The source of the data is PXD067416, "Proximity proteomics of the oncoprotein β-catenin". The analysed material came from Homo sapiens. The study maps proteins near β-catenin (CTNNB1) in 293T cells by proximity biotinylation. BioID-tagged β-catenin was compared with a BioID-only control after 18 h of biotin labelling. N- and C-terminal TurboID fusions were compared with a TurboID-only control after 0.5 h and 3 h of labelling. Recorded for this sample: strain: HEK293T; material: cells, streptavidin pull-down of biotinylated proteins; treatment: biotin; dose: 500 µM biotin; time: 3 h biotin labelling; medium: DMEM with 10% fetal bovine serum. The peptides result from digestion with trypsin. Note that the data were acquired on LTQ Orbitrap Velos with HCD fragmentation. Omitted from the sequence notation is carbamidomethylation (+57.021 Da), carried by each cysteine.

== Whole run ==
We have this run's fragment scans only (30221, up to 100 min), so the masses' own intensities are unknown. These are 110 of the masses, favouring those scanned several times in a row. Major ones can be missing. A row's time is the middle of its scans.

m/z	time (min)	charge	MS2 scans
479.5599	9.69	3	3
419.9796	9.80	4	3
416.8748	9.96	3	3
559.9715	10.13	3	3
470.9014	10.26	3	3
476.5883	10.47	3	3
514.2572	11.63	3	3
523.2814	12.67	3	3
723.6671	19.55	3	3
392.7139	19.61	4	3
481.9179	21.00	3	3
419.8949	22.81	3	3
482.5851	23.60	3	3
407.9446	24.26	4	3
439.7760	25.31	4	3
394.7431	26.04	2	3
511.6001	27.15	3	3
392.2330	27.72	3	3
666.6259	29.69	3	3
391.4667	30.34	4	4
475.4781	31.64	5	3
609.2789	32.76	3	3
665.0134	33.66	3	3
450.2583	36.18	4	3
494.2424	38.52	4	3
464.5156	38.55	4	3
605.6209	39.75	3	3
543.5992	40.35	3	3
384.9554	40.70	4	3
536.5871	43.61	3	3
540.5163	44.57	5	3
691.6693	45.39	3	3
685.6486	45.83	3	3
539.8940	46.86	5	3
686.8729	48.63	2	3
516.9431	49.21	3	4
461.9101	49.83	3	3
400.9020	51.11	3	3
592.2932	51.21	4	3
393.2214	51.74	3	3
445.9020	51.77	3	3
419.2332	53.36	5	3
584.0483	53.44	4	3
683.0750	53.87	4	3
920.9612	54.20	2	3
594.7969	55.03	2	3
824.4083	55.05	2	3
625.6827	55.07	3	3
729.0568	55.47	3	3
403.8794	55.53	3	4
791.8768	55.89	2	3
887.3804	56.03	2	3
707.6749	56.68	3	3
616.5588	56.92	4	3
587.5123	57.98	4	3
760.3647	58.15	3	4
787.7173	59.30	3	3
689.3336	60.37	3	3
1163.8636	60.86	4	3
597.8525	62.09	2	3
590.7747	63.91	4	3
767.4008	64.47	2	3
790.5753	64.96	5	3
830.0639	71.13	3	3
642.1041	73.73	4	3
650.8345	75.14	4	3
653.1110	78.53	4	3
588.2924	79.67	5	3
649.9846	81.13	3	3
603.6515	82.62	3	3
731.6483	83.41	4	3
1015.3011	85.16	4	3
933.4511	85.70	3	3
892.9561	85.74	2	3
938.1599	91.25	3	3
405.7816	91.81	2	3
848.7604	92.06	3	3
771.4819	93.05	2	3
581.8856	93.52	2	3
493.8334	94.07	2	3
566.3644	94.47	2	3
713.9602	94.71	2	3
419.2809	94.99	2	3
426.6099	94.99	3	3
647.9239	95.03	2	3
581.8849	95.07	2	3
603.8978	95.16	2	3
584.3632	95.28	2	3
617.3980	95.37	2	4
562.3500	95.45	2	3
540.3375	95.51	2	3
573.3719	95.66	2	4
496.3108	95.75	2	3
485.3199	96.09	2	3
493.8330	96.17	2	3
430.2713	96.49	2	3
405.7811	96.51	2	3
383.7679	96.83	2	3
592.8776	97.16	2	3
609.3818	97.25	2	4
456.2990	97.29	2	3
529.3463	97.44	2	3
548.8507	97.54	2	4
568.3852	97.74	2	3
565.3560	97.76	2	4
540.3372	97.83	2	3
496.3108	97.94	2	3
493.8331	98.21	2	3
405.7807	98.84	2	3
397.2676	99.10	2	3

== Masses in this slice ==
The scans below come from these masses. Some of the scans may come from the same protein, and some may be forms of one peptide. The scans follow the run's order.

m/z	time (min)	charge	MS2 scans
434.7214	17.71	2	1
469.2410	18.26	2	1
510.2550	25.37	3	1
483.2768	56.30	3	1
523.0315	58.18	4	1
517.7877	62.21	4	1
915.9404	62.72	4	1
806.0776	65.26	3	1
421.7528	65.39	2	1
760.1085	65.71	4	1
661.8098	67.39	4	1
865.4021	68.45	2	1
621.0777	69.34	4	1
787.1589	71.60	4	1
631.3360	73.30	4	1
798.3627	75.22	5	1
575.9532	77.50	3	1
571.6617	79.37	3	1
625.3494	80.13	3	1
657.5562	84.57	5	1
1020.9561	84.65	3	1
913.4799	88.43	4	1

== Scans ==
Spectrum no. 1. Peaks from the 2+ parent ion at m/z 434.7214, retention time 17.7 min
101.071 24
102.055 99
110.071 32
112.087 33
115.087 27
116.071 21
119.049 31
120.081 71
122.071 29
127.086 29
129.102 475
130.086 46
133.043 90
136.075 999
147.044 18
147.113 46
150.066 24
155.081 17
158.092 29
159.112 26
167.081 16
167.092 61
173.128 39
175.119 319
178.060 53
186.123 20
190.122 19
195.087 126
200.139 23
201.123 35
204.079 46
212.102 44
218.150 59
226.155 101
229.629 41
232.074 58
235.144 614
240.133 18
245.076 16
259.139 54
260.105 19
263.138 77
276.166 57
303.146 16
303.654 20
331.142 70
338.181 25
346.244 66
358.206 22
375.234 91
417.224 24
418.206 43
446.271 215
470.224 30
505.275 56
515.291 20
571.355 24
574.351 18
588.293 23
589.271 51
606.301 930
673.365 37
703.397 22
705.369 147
Labelled peaks: y1 = 175.119, y2 = 276.166, y3 = 375.234, y4 = 446.271, y5 = 606.301, y5^2 = 303.654, y6 = 705.369, b2 = 263.138, y1-17 = 158.092, y2-17 = 259.139, y3-17 = 358.206, y5-18 = 588.293, y5-17 = 589.271, a2 = 235.144, int. VT-28 = 173.128, int. VT = 201.123, int. CA-28 = 204.079, int. CA = 232.074, int. VC = 260.105, int. VCA = 331.142, immonium R-17 = 112.087, immonium C(cam) = 133.043, immonium Y = 136.075
Leading candidate: YVCAVTR (0.99)

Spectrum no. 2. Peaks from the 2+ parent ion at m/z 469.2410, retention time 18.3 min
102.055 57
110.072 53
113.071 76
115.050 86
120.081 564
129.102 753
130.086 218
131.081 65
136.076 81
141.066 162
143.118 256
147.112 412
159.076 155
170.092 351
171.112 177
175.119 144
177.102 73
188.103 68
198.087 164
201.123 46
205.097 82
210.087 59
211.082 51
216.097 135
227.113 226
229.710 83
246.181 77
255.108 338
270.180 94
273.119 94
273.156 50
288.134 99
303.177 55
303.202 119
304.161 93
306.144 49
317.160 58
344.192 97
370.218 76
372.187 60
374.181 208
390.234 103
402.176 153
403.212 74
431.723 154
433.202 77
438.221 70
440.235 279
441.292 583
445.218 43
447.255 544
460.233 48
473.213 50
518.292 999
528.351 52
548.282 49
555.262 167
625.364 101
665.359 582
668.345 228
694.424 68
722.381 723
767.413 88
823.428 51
Labelled peaks: y1 = 147.112, y2 = 246.181, y3 = 303.202, y4 = 390.234, y5 = 447.255, y6 = 518.292, y7 = 665.359, y8 = 722.381, y9 = 823.428, b2 = 115.050, b3 = 216.097, b4 = 273.119, y1-18 = 129.102, y1-17 = 130.086, y9-18^2 = 403.212, y10-18^2 = 431.723, b3-18 = 198.087, b4-18 = 255.108, b5-18 = 402.176, b6-18 = 473.213, a3 = 188.103, precursor-18^2 = 460.233, int. GT-28 = 131.081, int. GT-18 = 141.066, int. GT = 159.076, int. GF-28 = 177.102, int. GF = 205.097, int. TGF-18 = 288.134, int. TGF = 306.144, immonium F = 120.081
Leading candidate: GGTGFAGSGVK (0.99)

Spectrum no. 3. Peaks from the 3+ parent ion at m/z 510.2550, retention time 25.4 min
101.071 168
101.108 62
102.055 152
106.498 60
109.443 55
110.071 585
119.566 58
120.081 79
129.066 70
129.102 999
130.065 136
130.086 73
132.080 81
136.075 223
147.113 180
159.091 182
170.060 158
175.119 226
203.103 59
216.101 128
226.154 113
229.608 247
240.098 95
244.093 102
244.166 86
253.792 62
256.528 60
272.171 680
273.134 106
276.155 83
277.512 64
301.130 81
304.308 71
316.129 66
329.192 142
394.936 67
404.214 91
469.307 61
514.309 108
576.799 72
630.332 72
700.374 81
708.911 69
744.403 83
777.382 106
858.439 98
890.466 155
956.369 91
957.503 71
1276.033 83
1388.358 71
Labelled peaks: y1 = 175.119, y3 = 329.192, y5 = 514.309, y7 = 700.374, y9 = 858.439, y10 = 957.503, b2 = 316.129, immonium Q = 101.071, immonium K = 101.108, immonium E = 102.055, immonium W = 159.091
Leading candidate: WEQQVSAADGKPGR (0.90)

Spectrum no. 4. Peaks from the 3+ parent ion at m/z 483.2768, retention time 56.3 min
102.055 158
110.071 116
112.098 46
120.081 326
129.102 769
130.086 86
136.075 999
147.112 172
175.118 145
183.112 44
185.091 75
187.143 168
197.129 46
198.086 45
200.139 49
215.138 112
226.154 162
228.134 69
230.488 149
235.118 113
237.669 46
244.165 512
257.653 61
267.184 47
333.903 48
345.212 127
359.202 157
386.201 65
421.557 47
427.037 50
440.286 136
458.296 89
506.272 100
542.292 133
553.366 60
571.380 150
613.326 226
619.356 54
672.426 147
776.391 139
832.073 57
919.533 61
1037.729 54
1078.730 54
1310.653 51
Labelled peaks: y1 = 147.112, y2 = 244.165, y3 = 345.212, y4 = 458.296, y5 = 571.380, y6 = 672.426, b4 = 386.201, b6 = 542.292, b7 = 613.326, b8 = 776.391, y1-18 = 129.102, y1-17 = 130.086, y2-18 = 226.154, y4-18 = 440.286, y5-18 = 553.366, b4-17^2 = 185.091, int. TL-28 = 187.143, int. TL-18 = 197.129, int. TL = 215.138, int. GVA = 228.134, immonium E = 102.055, immonium Y = 136.075
Leading candidate: AGEKGVAYTLLTPK (0.99)

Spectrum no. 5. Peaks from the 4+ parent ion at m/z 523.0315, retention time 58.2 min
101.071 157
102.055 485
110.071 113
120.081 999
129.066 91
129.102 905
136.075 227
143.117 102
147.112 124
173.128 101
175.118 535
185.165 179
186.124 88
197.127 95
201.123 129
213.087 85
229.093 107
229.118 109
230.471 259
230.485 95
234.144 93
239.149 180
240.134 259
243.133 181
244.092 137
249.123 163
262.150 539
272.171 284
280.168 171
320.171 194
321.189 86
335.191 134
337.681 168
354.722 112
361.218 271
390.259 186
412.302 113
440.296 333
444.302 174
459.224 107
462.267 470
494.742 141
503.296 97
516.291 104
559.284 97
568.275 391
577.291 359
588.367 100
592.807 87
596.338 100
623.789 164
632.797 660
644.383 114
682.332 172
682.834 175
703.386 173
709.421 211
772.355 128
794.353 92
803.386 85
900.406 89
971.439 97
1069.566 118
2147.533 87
Labelled peaks: y1 = 175.118, y2 = 262.150, y3 = 361.218, y4 = 462.267, y5 = 577.291, b2 = 320.171, b4 = 516.291, b5 = 644.383, y5-18 = 559.284, immonium E = 102.055, immonium Y = 136.075
Leading candidate: YRPVKLNEIVGNEDTVSR (0.90)

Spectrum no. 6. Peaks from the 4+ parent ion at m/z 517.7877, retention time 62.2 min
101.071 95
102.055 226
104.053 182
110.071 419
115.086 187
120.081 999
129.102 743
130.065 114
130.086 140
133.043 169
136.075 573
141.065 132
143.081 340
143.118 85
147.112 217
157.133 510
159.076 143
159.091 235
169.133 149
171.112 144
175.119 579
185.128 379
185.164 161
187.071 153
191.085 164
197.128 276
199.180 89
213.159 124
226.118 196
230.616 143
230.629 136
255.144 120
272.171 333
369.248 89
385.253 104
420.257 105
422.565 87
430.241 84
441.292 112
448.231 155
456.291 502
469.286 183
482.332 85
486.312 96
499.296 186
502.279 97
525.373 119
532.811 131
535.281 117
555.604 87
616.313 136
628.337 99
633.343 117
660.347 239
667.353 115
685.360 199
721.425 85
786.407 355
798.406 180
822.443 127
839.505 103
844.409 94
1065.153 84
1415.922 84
Labelled peaks: y1 = 175.119, y2 = 272.171, y3 = 385.253, y4 = 499.296, y5 = 628.337, y6 = 685.360, y7 = 786.407, b4 = 469.286, b7 = 839.505, b7^2 = 420.257, b9^2 = 532.811, y2-17 = 255.144, y6-18 = 667.353, a4 = 441.292, immonium Q = 101.071, immonium E = 102.055, immonium F = 120.081
Leading candidate: RQAIKELPQFATGENLPR (0.99)

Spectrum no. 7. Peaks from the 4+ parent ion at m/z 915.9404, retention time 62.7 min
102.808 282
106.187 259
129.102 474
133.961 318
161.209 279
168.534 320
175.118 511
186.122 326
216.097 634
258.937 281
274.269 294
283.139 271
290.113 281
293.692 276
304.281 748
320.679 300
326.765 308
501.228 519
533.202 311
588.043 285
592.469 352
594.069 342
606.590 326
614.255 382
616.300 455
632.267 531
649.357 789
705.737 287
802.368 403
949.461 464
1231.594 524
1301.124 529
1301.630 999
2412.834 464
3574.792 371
Labelled peaks: y1 = 175.118, y6 = 649.357, y9 = 949.461, y12 = 1231.594, y12^2 = 616.300, y28^2 = 1301.124, b6 = 533.202, b7 = 632.267, b7-18 = 614.255, int. GGT = 216.097, int. APN = 283.139, y28^2 isotope = 1301.630
Leading candidate: MGGTDAVITNVSGSVSSAGRPASASPAPNANADGTKTSR at M+1 (0.40); or MGGTDAVITN[Deamidated]VSGSVSSAGRPASASPAPNANADGTKTSR (0.20)
Deamidation and a 13C precursor both add about 1 Da.

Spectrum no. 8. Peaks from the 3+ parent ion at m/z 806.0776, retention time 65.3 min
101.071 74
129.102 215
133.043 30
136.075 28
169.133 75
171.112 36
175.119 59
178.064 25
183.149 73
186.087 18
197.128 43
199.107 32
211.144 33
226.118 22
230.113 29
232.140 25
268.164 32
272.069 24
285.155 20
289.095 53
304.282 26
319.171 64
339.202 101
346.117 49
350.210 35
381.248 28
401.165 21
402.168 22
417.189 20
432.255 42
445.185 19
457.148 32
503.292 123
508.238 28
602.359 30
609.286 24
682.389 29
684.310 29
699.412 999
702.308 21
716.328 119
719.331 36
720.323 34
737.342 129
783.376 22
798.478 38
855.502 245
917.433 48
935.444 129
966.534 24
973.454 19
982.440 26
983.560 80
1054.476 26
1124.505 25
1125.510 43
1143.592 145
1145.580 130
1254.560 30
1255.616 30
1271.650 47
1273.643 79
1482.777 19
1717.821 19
Labelled peaks: y1 = 175.119, y2 = 232.140, y3 = 319.171, y4 = 432.255, y5 = 503.292, y6 = 602.359, y7 = 699.412, y7^2 = 350.210, y8 = 798.478, y9 = 855.502, y10 = 983.560, y11 = 1143.592, y12 = 1271.650, b4 = 508.238, b5 = 609.286, b6 = 737.342, b8 = 935.444, b10 = 1145.580, b11 = 1273.643, b15 = 1717.821, y7-17 = 682.389, y10-17 = 966.534, b2-17 = 199.107, b6-18 = 719.331, b6-17 = 720.323, b8-18 = 917.433, int. VP-28 = 169.133, int. VA = 171.112, int. PI-28 = 183.149, int. QG = 186.087, int. VP = 197.128, int. PI = 211.144, int. QP = 226.118, int. TQ = 230.113, int. PVA = 268.164, int. QGV = 285.155, int. QC = 289.095, int. PIQ = 339.202, int. CQG = 346.117, int. PVAL = 381.248, int. CQGV = 445.185, int. PIQCQG = 684.310, immonium Q = 101.071, immonium C(cam) = 133.043, immonium Y = 136.075
Leading candidate: KSEYTQPTPIQCQGVPVALSGR (0.99)

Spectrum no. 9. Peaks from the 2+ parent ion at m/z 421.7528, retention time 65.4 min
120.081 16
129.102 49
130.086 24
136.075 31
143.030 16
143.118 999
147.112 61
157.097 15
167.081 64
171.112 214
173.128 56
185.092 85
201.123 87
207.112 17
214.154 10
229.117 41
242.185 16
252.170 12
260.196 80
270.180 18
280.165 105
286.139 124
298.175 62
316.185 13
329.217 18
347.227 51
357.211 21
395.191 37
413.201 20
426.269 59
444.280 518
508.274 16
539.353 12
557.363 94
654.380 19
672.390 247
Labelled peaks: y1 = 147.112, y2 = 260.196, y3 = 347.227, y4 = 444.280, y5 = 557.363, y6 = 672.390, b2 = 171.112, b3 = 286.139, y1-18 = 129.102, y1-17 = 130.086, y2-18 = 242.185, y3-18 = 329.217, y4-18 = 426.269, y5-18 = 539.353, y5-18^2 = 270.180, y6-18 = 654.380, a2 = 143.118, int. PS-28 = 157.097, int. PS-18 = 167.081, int. SI-28 = 173.128, int. PS = 185.092, int. SI = 201.123, int. LD = 229.117, int. IPS-18 = 280.165, int. IPS = 298.175, int. DIPS = 413.201
Leading candidate: GLDIPSIK (0.99)

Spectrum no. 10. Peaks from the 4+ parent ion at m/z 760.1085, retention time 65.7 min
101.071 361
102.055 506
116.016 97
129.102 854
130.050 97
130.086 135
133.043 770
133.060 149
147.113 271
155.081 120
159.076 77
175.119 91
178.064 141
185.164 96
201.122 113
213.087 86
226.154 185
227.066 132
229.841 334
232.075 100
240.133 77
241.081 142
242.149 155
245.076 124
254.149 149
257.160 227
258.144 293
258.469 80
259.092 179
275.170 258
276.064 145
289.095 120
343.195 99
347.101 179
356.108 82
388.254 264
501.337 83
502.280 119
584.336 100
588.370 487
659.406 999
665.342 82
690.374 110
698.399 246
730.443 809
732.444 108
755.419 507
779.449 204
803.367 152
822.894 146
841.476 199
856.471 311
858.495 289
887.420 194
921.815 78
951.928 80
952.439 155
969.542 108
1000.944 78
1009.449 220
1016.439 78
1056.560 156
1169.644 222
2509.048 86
Labelled peaks: y1 = 147.113, y2 = 275.170, y3 = 388.254, y4 = 501.337, y5 = 588.370, y6 = 659.406, y7 = 730.443, y8 = 858.495, b9 = 1056.560, b10 = 1169.644, b11^2 = 665.342, b14^2 = 822.894, b15^2 = 887.420, b16^2 = 951.928, b17^2 = 1009.449, y1-18 = 129.102, y1-17 = 130.086, y2-18 = 257.160, y2-17 = 258.144, y8-17 = 841.476, b17-17^2 = 1000.944, int. AASL = 343.195, int. CAD = 347.101, immonium Q = 101.071, immonium E = 102.055, immonium C(cam) = 133.043, b16^2 isotope = 952.439
Leading candidate: IKENQKTDVLCADEEEDCQAASLLQK at M+2 (0.99)

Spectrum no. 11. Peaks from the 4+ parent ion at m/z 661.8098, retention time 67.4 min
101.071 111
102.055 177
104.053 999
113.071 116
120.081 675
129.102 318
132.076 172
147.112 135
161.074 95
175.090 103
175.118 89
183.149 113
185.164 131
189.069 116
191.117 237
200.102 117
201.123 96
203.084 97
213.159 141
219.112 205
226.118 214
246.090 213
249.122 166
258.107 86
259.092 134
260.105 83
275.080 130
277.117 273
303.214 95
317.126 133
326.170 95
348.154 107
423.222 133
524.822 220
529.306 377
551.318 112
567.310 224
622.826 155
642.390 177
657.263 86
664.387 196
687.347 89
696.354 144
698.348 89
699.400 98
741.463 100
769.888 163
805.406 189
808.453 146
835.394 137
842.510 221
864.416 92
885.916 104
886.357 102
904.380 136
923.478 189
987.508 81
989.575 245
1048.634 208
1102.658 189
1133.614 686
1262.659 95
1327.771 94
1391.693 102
Labelled peaks: y1 = 147.112, y3 = 423.222, y4 = 551.318, y6 = 808.453, y7 = 923.478, y9 = 1133.614, y9^2 = 567.310, y10 = 1262.659, y11 = 1391.693, y11^2 = 696.354, y12^2 = 769.888, y13^2 = 805.406, b2 = 246.090, b3 = 317.126, b9 = 904.380, y1-18 = 129.102, y10-18^2 = 622.826, y11-18^2 = 687.347, b6-18 = 657.263, int. GM-28 = 161.074, int. MA-28 = 175.090, int. GM = 189.069, int. AF-28 = 191.117, int. AQ = 200.102, int. MA = 203.084, int. AF = 219.112, int. FE-28 = 249.122, int. QE = 258.107, int. EE = 259.092, int. GMA = 260.105, int. FE = 277.117, int. PID = 326.170, int. AFE = 348.154, immonium Q = 101.071, immonium E = 102.055, immonium M = 104.053, immonium F = 120.081
Leading candidate: MNAQETATGMAFEEPIDEKKFEK (0.99)

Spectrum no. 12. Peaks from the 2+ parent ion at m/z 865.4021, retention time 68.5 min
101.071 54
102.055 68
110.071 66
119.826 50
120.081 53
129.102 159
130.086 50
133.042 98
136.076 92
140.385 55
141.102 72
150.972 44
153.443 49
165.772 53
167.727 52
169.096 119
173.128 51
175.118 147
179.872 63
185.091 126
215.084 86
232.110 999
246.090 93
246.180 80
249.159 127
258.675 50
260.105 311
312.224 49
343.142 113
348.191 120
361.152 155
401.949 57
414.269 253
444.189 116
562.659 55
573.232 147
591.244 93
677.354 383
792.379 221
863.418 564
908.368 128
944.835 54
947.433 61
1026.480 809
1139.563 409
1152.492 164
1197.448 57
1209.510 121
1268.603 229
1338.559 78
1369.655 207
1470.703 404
Labelled peaks: y1 = 175.118, y6 = 677.354, y7 = 792.379, y8 = 863.418, y9 = 1026.480, y10 = 1139.563, y11 = 1268.603, y12 = 1369.655, y13 = 1470.703, b2 = 260.105, b3 = 361.152, b5 = 591.244, b3-18 = 343.142, b4-18 = 444.189, b5-18 = 573.232, b11-18 = 1209.510, b12-17 = 1338.559, a1 = 133.042, a2 = 232.110, int. LYA = 348.191, immonium Q = 101.071, immonium E = 102.055, immonium Y = 136.076
Leading candidate: CVTTELYADSSQLSR (0.99)

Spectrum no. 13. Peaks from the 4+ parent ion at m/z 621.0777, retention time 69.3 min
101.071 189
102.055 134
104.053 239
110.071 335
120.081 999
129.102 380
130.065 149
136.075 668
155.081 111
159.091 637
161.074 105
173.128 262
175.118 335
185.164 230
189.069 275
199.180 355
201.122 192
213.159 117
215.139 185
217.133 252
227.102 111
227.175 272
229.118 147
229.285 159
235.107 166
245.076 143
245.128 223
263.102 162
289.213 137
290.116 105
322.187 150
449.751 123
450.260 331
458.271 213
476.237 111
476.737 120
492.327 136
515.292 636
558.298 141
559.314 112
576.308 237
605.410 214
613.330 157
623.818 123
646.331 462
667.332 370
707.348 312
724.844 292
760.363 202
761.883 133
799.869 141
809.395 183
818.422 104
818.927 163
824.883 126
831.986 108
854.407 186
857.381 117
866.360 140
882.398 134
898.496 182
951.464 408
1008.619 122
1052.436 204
Labelled peaks: y1 = 175.118, y5^3 = 215.139, y8^2 = 450.260, y10^2 = 558.298, y11^2 = 623.818, y12^2 = 667.332, y13^2 = 724.844, y14^2 = 760.363, y15^2 = 824.883, y16^2 = 882.398, b4 = 492.327, b5 = 605.410, immonium Q = 101.071, immonium E = 102.055, immonium M = 104.053, immonium H = 110.071
Leading candidate: HKIIILDEADSMTDGAQQALRR (0.98)

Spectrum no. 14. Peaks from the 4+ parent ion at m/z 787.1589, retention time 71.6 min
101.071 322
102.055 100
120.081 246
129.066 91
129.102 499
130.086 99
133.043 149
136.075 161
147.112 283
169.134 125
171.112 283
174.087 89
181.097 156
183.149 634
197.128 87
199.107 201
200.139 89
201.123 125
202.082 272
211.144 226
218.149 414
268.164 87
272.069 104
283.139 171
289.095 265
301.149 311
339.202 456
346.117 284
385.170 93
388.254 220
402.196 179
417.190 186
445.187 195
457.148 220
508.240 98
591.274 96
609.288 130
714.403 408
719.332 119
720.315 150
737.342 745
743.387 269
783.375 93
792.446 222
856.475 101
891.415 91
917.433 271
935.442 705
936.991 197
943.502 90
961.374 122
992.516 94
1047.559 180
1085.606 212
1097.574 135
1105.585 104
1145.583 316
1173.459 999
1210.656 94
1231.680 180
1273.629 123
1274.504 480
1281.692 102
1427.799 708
Labelled peaks: y1 = 147.112, y2 = 218.149, y4 = 388.254, y10 = 1047.559, y12 = 1231.680, y14 = 1427.799, y14^2 = 714.403, y16^2 = 792.446, y17^2 = 856.475, y21^2 = 1105.585, b4 = 508.240, b5 = 609.288, b6 = 737.342, b8 = 935.442, b10 = 1145.583, b11 = 1273.629, y1-18 = 129.102, y1-17 = 130.086, y2-18 = 200.139, y2-17 = 201.123, y9-17 = 943.502, b2-17 = 199.107, b5-18 = 591.274, b6-18 = 719.332, b6-17 = 720.315, b8-18 = 917.433, int. VP-28 = 169.134, int. VA = 171.112, int. PI-28 = 183.149, int. VP = 197.128, int. PI = 211.144, int. PVA = 268.164, int. QC = 289.095, int. PIQ = 339.202, int. CQG = 346.117, int. CQGV = 445.187, immonium Q = 101.071, immonium E = 102.055, immonium C(cam) = 133.043, immonium Y = 136.075
Leading candidate: KSEYTQPTPIQCQGVPVALSGRDMIGIAK at M+1 (0.98)

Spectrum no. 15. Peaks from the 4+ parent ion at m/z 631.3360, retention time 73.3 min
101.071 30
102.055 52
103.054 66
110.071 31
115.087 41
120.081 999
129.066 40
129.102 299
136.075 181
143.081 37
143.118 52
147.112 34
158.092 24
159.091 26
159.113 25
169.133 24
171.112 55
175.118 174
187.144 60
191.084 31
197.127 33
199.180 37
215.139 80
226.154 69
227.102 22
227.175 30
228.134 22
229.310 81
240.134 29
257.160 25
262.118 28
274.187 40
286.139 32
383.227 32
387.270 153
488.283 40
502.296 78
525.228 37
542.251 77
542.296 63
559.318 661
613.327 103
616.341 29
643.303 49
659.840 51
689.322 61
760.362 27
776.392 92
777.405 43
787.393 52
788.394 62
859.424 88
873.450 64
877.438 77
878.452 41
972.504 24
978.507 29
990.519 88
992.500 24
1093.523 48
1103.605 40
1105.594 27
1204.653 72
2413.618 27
Compared with scan 4, the neutral mass is about 1074.51 Da heavier. The peaks in common include scan 4's b6, b7 and b8.
Labelled peaks: y1 = 175.118, y2 = 274.187, y3 = 387.270, y4 = 502.296, y5 = 559.318, y10 = 1093.523, y12^2 = 659.840, b2 = 129.066, b6 = 542.296, b7 = 613.327, b8 = 776.392, b9 = 877.438, b10 = 990.519, b11 = 1103.605, b12 = 1204.653, b17^2 = 873.450, y1-17 = 158.092, y2-17 = 257.160, b9-18 = 859.424, b10-18 = 972.504, a2 = 101.071, int. VA-28 = 143.118, int. VA = 171.112, int. TL-28 = 187.144, int. TL-18 = 197.127, int. LL-28 = 199.180, int. TL = 215.139, int. PK = 226.154, int. LL = 227.175, int. GVA = 228.134, int. NF = 262.118, int. GDL = 286.139, int. PKDSN = 542.251, int. PKDSNF = 689.322, immonium E = 102.055, immonium F = 120.081, immonium Y = 136.075
Leading candidate: AGEKGVAYTLLTPKDSNFAGDLVR (0.99)

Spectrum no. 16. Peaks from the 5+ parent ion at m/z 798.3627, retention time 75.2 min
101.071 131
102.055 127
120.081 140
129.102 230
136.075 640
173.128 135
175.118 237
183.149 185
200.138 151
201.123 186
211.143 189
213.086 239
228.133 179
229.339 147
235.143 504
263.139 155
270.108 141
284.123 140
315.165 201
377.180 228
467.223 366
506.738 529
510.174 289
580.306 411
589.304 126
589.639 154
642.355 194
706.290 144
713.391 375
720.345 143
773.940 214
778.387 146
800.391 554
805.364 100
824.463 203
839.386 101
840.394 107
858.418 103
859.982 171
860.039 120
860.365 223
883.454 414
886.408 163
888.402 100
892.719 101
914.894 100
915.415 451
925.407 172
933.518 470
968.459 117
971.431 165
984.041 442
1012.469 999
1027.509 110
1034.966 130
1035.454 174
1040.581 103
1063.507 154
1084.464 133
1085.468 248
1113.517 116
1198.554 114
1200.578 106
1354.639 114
Labelled peaks: y1 = 175.118, y3 = 467.223, y4 = 580.306, y6 = 800.391, y7 = 915.415, y8 = 1012.469, y8^2 = 506.738, y9 = 1113.517, y18^3 = 720.345, y21^3 = 840.394, b2 = 201.123, b6 = 642.355, b17^2 = 1034.966, b21^3 = 860.039, b23^3 = 925.407, b5-18^2 = 263.139, a2 = 173.128, int. DP = 213.086, int. PDG = 270.108, int. PCHD = 510.174, immonium Q = 101.071, immonium E = 102.055, immonium F = 120.081, immonium Y = 136.075
Leading candidate: LSRDAVKDFDCCCLSLQPCHDPVVTPDGYLYER at M+2 (0.80); or LSRDAVKDFDCCCLSLQ[Deamidated]PCHDPVVTPDGYLYER at M+1 (0.10)
Deamidation and a 13C precursor both add about 1 Da.

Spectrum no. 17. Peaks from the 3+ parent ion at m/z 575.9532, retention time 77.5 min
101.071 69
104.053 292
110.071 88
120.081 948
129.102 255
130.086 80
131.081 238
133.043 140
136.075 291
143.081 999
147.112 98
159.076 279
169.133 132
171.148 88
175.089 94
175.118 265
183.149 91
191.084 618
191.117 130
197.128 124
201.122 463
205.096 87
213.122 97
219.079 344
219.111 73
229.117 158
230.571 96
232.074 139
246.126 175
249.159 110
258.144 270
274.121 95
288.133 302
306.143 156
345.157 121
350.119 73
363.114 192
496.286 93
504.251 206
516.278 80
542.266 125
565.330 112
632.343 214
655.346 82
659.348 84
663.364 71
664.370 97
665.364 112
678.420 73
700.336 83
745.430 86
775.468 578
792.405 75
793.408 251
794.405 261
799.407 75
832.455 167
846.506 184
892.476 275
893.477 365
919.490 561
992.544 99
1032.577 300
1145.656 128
Labelled peaks: y1 = 175.118, y5 = 504.251, y6 = 632.343, y7 = 745.430, y8 = 832.455, y9 = 919.490, y10 = 1032.577, y11 = 1145.656, b2 = 219.079, b3 = 350.119, a2 = 191.084, int. ACL = 345.157, int. MAC = 363.114, immonium M = 104.053, immonium C(cam) = 133.043
Leading candidate: SMMACLLSSLKANGSR (0.99)

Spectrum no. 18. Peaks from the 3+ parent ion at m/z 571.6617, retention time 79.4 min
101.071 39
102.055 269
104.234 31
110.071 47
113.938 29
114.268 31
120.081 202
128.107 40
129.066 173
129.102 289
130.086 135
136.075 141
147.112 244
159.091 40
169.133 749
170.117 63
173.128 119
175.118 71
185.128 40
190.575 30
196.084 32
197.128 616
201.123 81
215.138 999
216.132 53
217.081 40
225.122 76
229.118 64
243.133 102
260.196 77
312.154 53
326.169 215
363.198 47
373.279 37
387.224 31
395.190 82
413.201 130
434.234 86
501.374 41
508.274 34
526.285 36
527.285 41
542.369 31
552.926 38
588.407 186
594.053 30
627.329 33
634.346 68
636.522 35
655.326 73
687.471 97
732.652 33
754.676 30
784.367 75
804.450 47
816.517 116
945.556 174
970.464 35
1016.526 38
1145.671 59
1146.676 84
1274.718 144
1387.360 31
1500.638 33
Labelled peaks: y1 = 147.112, y2 = 260.196, y3 = 373.279, y4 = 501.374, y5 = 588.407, y6 = 687.471, y7 = 816.517, y8 = 945.556, y10 = 1145.671, y11 = 1274.718, b2 = 243.133, b6 = 655.326, y1-18 = 129.102, y1-17 = 130.086, b2-18 = 225.122, a1 = 102.055, a2 = 215.138, a6 = 627.329, int. PVE = 326.169, int. PVES = 413.201, int. PVESI = 526.285, y10 isotope = 1146.676
Leading candidate: EIPVESIEEVSKIIK (0.99)

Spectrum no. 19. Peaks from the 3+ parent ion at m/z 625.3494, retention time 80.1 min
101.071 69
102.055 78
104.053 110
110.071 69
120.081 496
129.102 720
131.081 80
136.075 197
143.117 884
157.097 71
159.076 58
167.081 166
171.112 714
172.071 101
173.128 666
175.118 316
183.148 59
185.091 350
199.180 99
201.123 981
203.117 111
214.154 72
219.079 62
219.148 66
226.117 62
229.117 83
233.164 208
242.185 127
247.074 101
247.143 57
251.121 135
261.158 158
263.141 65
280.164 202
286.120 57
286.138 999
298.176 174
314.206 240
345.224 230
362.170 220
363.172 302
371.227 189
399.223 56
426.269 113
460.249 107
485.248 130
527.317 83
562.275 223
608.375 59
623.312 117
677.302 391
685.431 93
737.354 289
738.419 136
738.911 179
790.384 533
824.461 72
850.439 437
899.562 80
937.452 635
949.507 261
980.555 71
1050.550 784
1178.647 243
Compared with scan 9, this peptide measures about 1031.54 Da heavier. Shared peaks include that scan's b2 and b3. Moved by the same mass: scan 9's y1 to 1178.647 (y10 here).
Labelled peaks: y1 = 175.118, y3 = 345.224, y4 = 460.249, y5 = 623.312, y6 = 737.354, y7 = 850.439, y8 = 949.507, y9 = 1050.550, y10 = 1178.647, b2 = 171.112, b3 = 286.138, b4 = 399.223, a2 = 143.117, a4 = 371.227, int. IPS-18 = 280.164, int. IPS = 298.176, int. TVI = 314.206, int. PSIK = 426.269, int. PSIKT = 527.317, immonium Y = 136.075
Leading candidate: GLDIPSIKTVINYDVAR (0.99)

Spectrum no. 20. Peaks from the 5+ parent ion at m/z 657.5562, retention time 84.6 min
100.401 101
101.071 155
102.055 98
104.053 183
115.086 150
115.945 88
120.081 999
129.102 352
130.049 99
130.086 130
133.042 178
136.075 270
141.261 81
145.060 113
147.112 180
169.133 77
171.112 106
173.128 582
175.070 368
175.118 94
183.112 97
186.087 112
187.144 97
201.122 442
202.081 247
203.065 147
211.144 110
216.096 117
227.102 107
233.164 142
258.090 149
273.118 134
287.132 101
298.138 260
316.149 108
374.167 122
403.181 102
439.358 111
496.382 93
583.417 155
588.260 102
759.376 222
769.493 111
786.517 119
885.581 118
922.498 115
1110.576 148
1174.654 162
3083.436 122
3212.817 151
Labelled peaks: y1 = 147.112, y6 = 786.517, y7 = 885.581, y9 = 1174.654, b2 = 203.065, b3 = 316.149, b4 = 403.181, b6 = 588.260, y1-18 = 129.102, y1-17 = 130.086, y6-17 = 769.493, b3-18 = 298.138, a2 = 175.070, int. SGA = 216.096, int. SNA = 273.118, int. NAT = 287.132, int. SNAT = 374.167, immonium E = 102.055, immonium C(cam) = 133.042
Leading candidate: DSLSNATPCAVLRPSGAVVTLECVEKLIRK (0.90)

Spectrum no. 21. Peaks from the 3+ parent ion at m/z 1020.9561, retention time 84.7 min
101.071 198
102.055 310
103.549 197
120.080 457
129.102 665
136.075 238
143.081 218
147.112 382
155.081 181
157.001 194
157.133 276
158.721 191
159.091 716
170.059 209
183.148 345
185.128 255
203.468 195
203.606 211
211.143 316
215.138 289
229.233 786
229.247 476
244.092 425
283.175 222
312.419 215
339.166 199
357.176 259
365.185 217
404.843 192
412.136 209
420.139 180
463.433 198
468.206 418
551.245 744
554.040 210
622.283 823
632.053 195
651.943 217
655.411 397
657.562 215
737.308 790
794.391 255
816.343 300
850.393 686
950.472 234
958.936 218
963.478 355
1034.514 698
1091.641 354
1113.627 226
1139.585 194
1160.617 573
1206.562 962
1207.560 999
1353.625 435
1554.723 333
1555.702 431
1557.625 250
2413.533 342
Labelled peaks: no assignments
Leading candidate: unknown

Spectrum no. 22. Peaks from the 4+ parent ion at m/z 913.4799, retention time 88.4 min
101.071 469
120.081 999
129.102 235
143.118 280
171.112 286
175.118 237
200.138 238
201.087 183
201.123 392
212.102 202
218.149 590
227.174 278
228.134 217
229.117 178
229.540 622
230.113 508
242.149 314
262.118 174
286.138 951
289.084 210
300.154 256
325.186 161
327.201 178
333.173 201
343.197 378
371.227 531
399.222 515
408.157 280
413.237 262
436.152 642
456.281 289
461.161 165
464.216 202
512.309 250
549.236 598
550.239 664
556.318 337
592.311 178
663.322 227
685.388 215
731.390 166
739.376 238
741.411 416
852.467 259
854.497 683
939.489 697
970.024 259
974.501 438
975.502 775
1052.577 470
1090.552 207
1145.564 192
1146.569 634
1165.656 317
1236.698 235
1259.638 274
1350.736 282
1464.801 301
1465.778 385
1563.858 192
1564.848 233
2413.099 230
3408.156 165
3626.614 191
Labelled peaks: y2 = 218.149, y3 = 333.173, y4 = 464.216, y5 = 592.311, y6 = 739.376, y7 = 852.467, y8 = 939.489, y9 = 1052.577, y10 = 1165.656, y11 = 1236.698, y12 = 1350.736, y13 = 1464.801, y14 = 1563.858, b2 = 171.112, b3 = 286.138, b4 = 399.222, b5 = 512.309, b7 = 741.411, b8 = 854.497, y1-18 = 129.102, y2-18 = 200.138, y2-17 = 201.123, a2 = 143.118, a4 = 371.227, int. AE = 201.087, int. TQ-18 = 212.102, int. IL = 227.174, int. NL = 228.134, int. DI = 229.117, int. TQ = 230.113, int. QL = 242.149, int. FN = 262.118, int. ADI = 300.154, int. LTQ-18 = 325.186, int. NLV = 327.201, int. LTQ = 343.197, int. ADIL = 413.237, int. ILTQ = 456.281, immonium Q = 101.071, immonium F = 120.081
Leading candidate: VADILTQLLQTDDSAEFNLVNNALLSIFKMDAK (0.99)

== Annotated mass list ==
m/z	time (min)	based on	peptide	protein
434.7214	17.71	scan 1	YVCAVTR	NOSIP
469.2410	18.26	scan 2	GGTGFAGSGVK	NOSIP
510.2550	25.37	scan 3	WEQQVSAADGKPGR	BCOR
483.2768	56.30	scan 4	AGEKGVAYTLLTPK	DDX42
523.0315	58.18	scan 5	YRPVKLNEIVGNEDTVSR	RFC2
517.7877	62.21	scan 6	RQAIKELPQFATGENLPR	API5
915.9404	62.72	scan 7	MGGTDAVITNVSGSVSSAGRPASASPAPNANADGTKTSR at M+1 (only a guess)	BCOR, if the peptide is right
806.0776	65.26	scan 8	KSEYTQPTPIQCQGVPVALSGR	DDX42
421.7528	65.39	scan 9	GLDIPSIK	DDX42
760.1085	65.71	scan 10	IKENQKTDVLCADEEEDCQAASLLQK at M+2	BCOR
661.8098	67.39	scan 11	MNAQETATGMAFEEPIDEKKFEK	HTATSF1
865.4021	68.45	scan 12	CVTTELYADSSQLSR	BCOR
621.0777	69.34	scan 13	HKIIILDEADSMTDGAQQALRR	RFC2
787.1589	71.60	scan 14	KSEYTQPTPIQCQGVPVALSGRDMIGIAK at M+1	DDX42
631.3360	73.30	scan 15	AGEKGVAYTLLTPKDSNFAGDLVR	DDX42
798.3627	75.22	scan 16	LSRDAVKDFDCCCLSLQPCHDPVVTPDGYLYER at M+2 (uncertain)	NOSIP
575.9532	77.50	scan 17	SMMACLLSSLKANGSR	OGA
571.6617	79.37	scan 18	EIPVESIEEVSKIIK	OGA
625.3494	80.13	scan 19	GLDIPSIKTVINYDVAR	DDX42
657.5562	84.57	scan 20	DSLSNATPCAVLRPSGAVVTLECVEKLIRK	NOSIP
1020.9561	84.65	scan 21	no label	-
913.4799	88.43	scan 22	VADILTQLLQTDDSAEFNLVNNALLSIFKMDAK	API5

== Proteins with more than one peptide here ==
- Scans 1, 2, 16 and 20: 4 peptides of Nitric oxide synthase-interacting protein (NOSIP, Q9Y314). These scans cover residues 35-67, 221-257 and 279-289 of its 301 residues.
- Scans 3, 10 and 12: 3 peptides of BCL-6 corepressor (BCOR, Q6W2J9). These scans cover residues 979-993, 1218-1231 and 1324-1349 of its 1755 residues. Scan 7 may belong here too.
- Scans 4, 8, 9, 14, 15 and 19: 6 peptides of ATP-dependent RNA helicase DDX42 (DDX42, Q86XP3). These scans cover residues 270-298, 561-577 and 592-615 of its 938 residues.
- Scans 5 and 13: 2 peptides of Replication factor C subunit 2 (RFC2, P35250). These scans cover residues 42-59 and 135-156 of its 354 residues.
- Scans 6 and 22: 2 peptides of Apoptosis inhibitor 5 (API5, Q9BZZ5). These scans cover residues 80-130 of its 524 residues.
- Scans 17 and 18: 2 peptides of Protein O-GlcNAcase (OGA, O60502). These scans cover residues 258-272 and 859-874 of its 916 residues.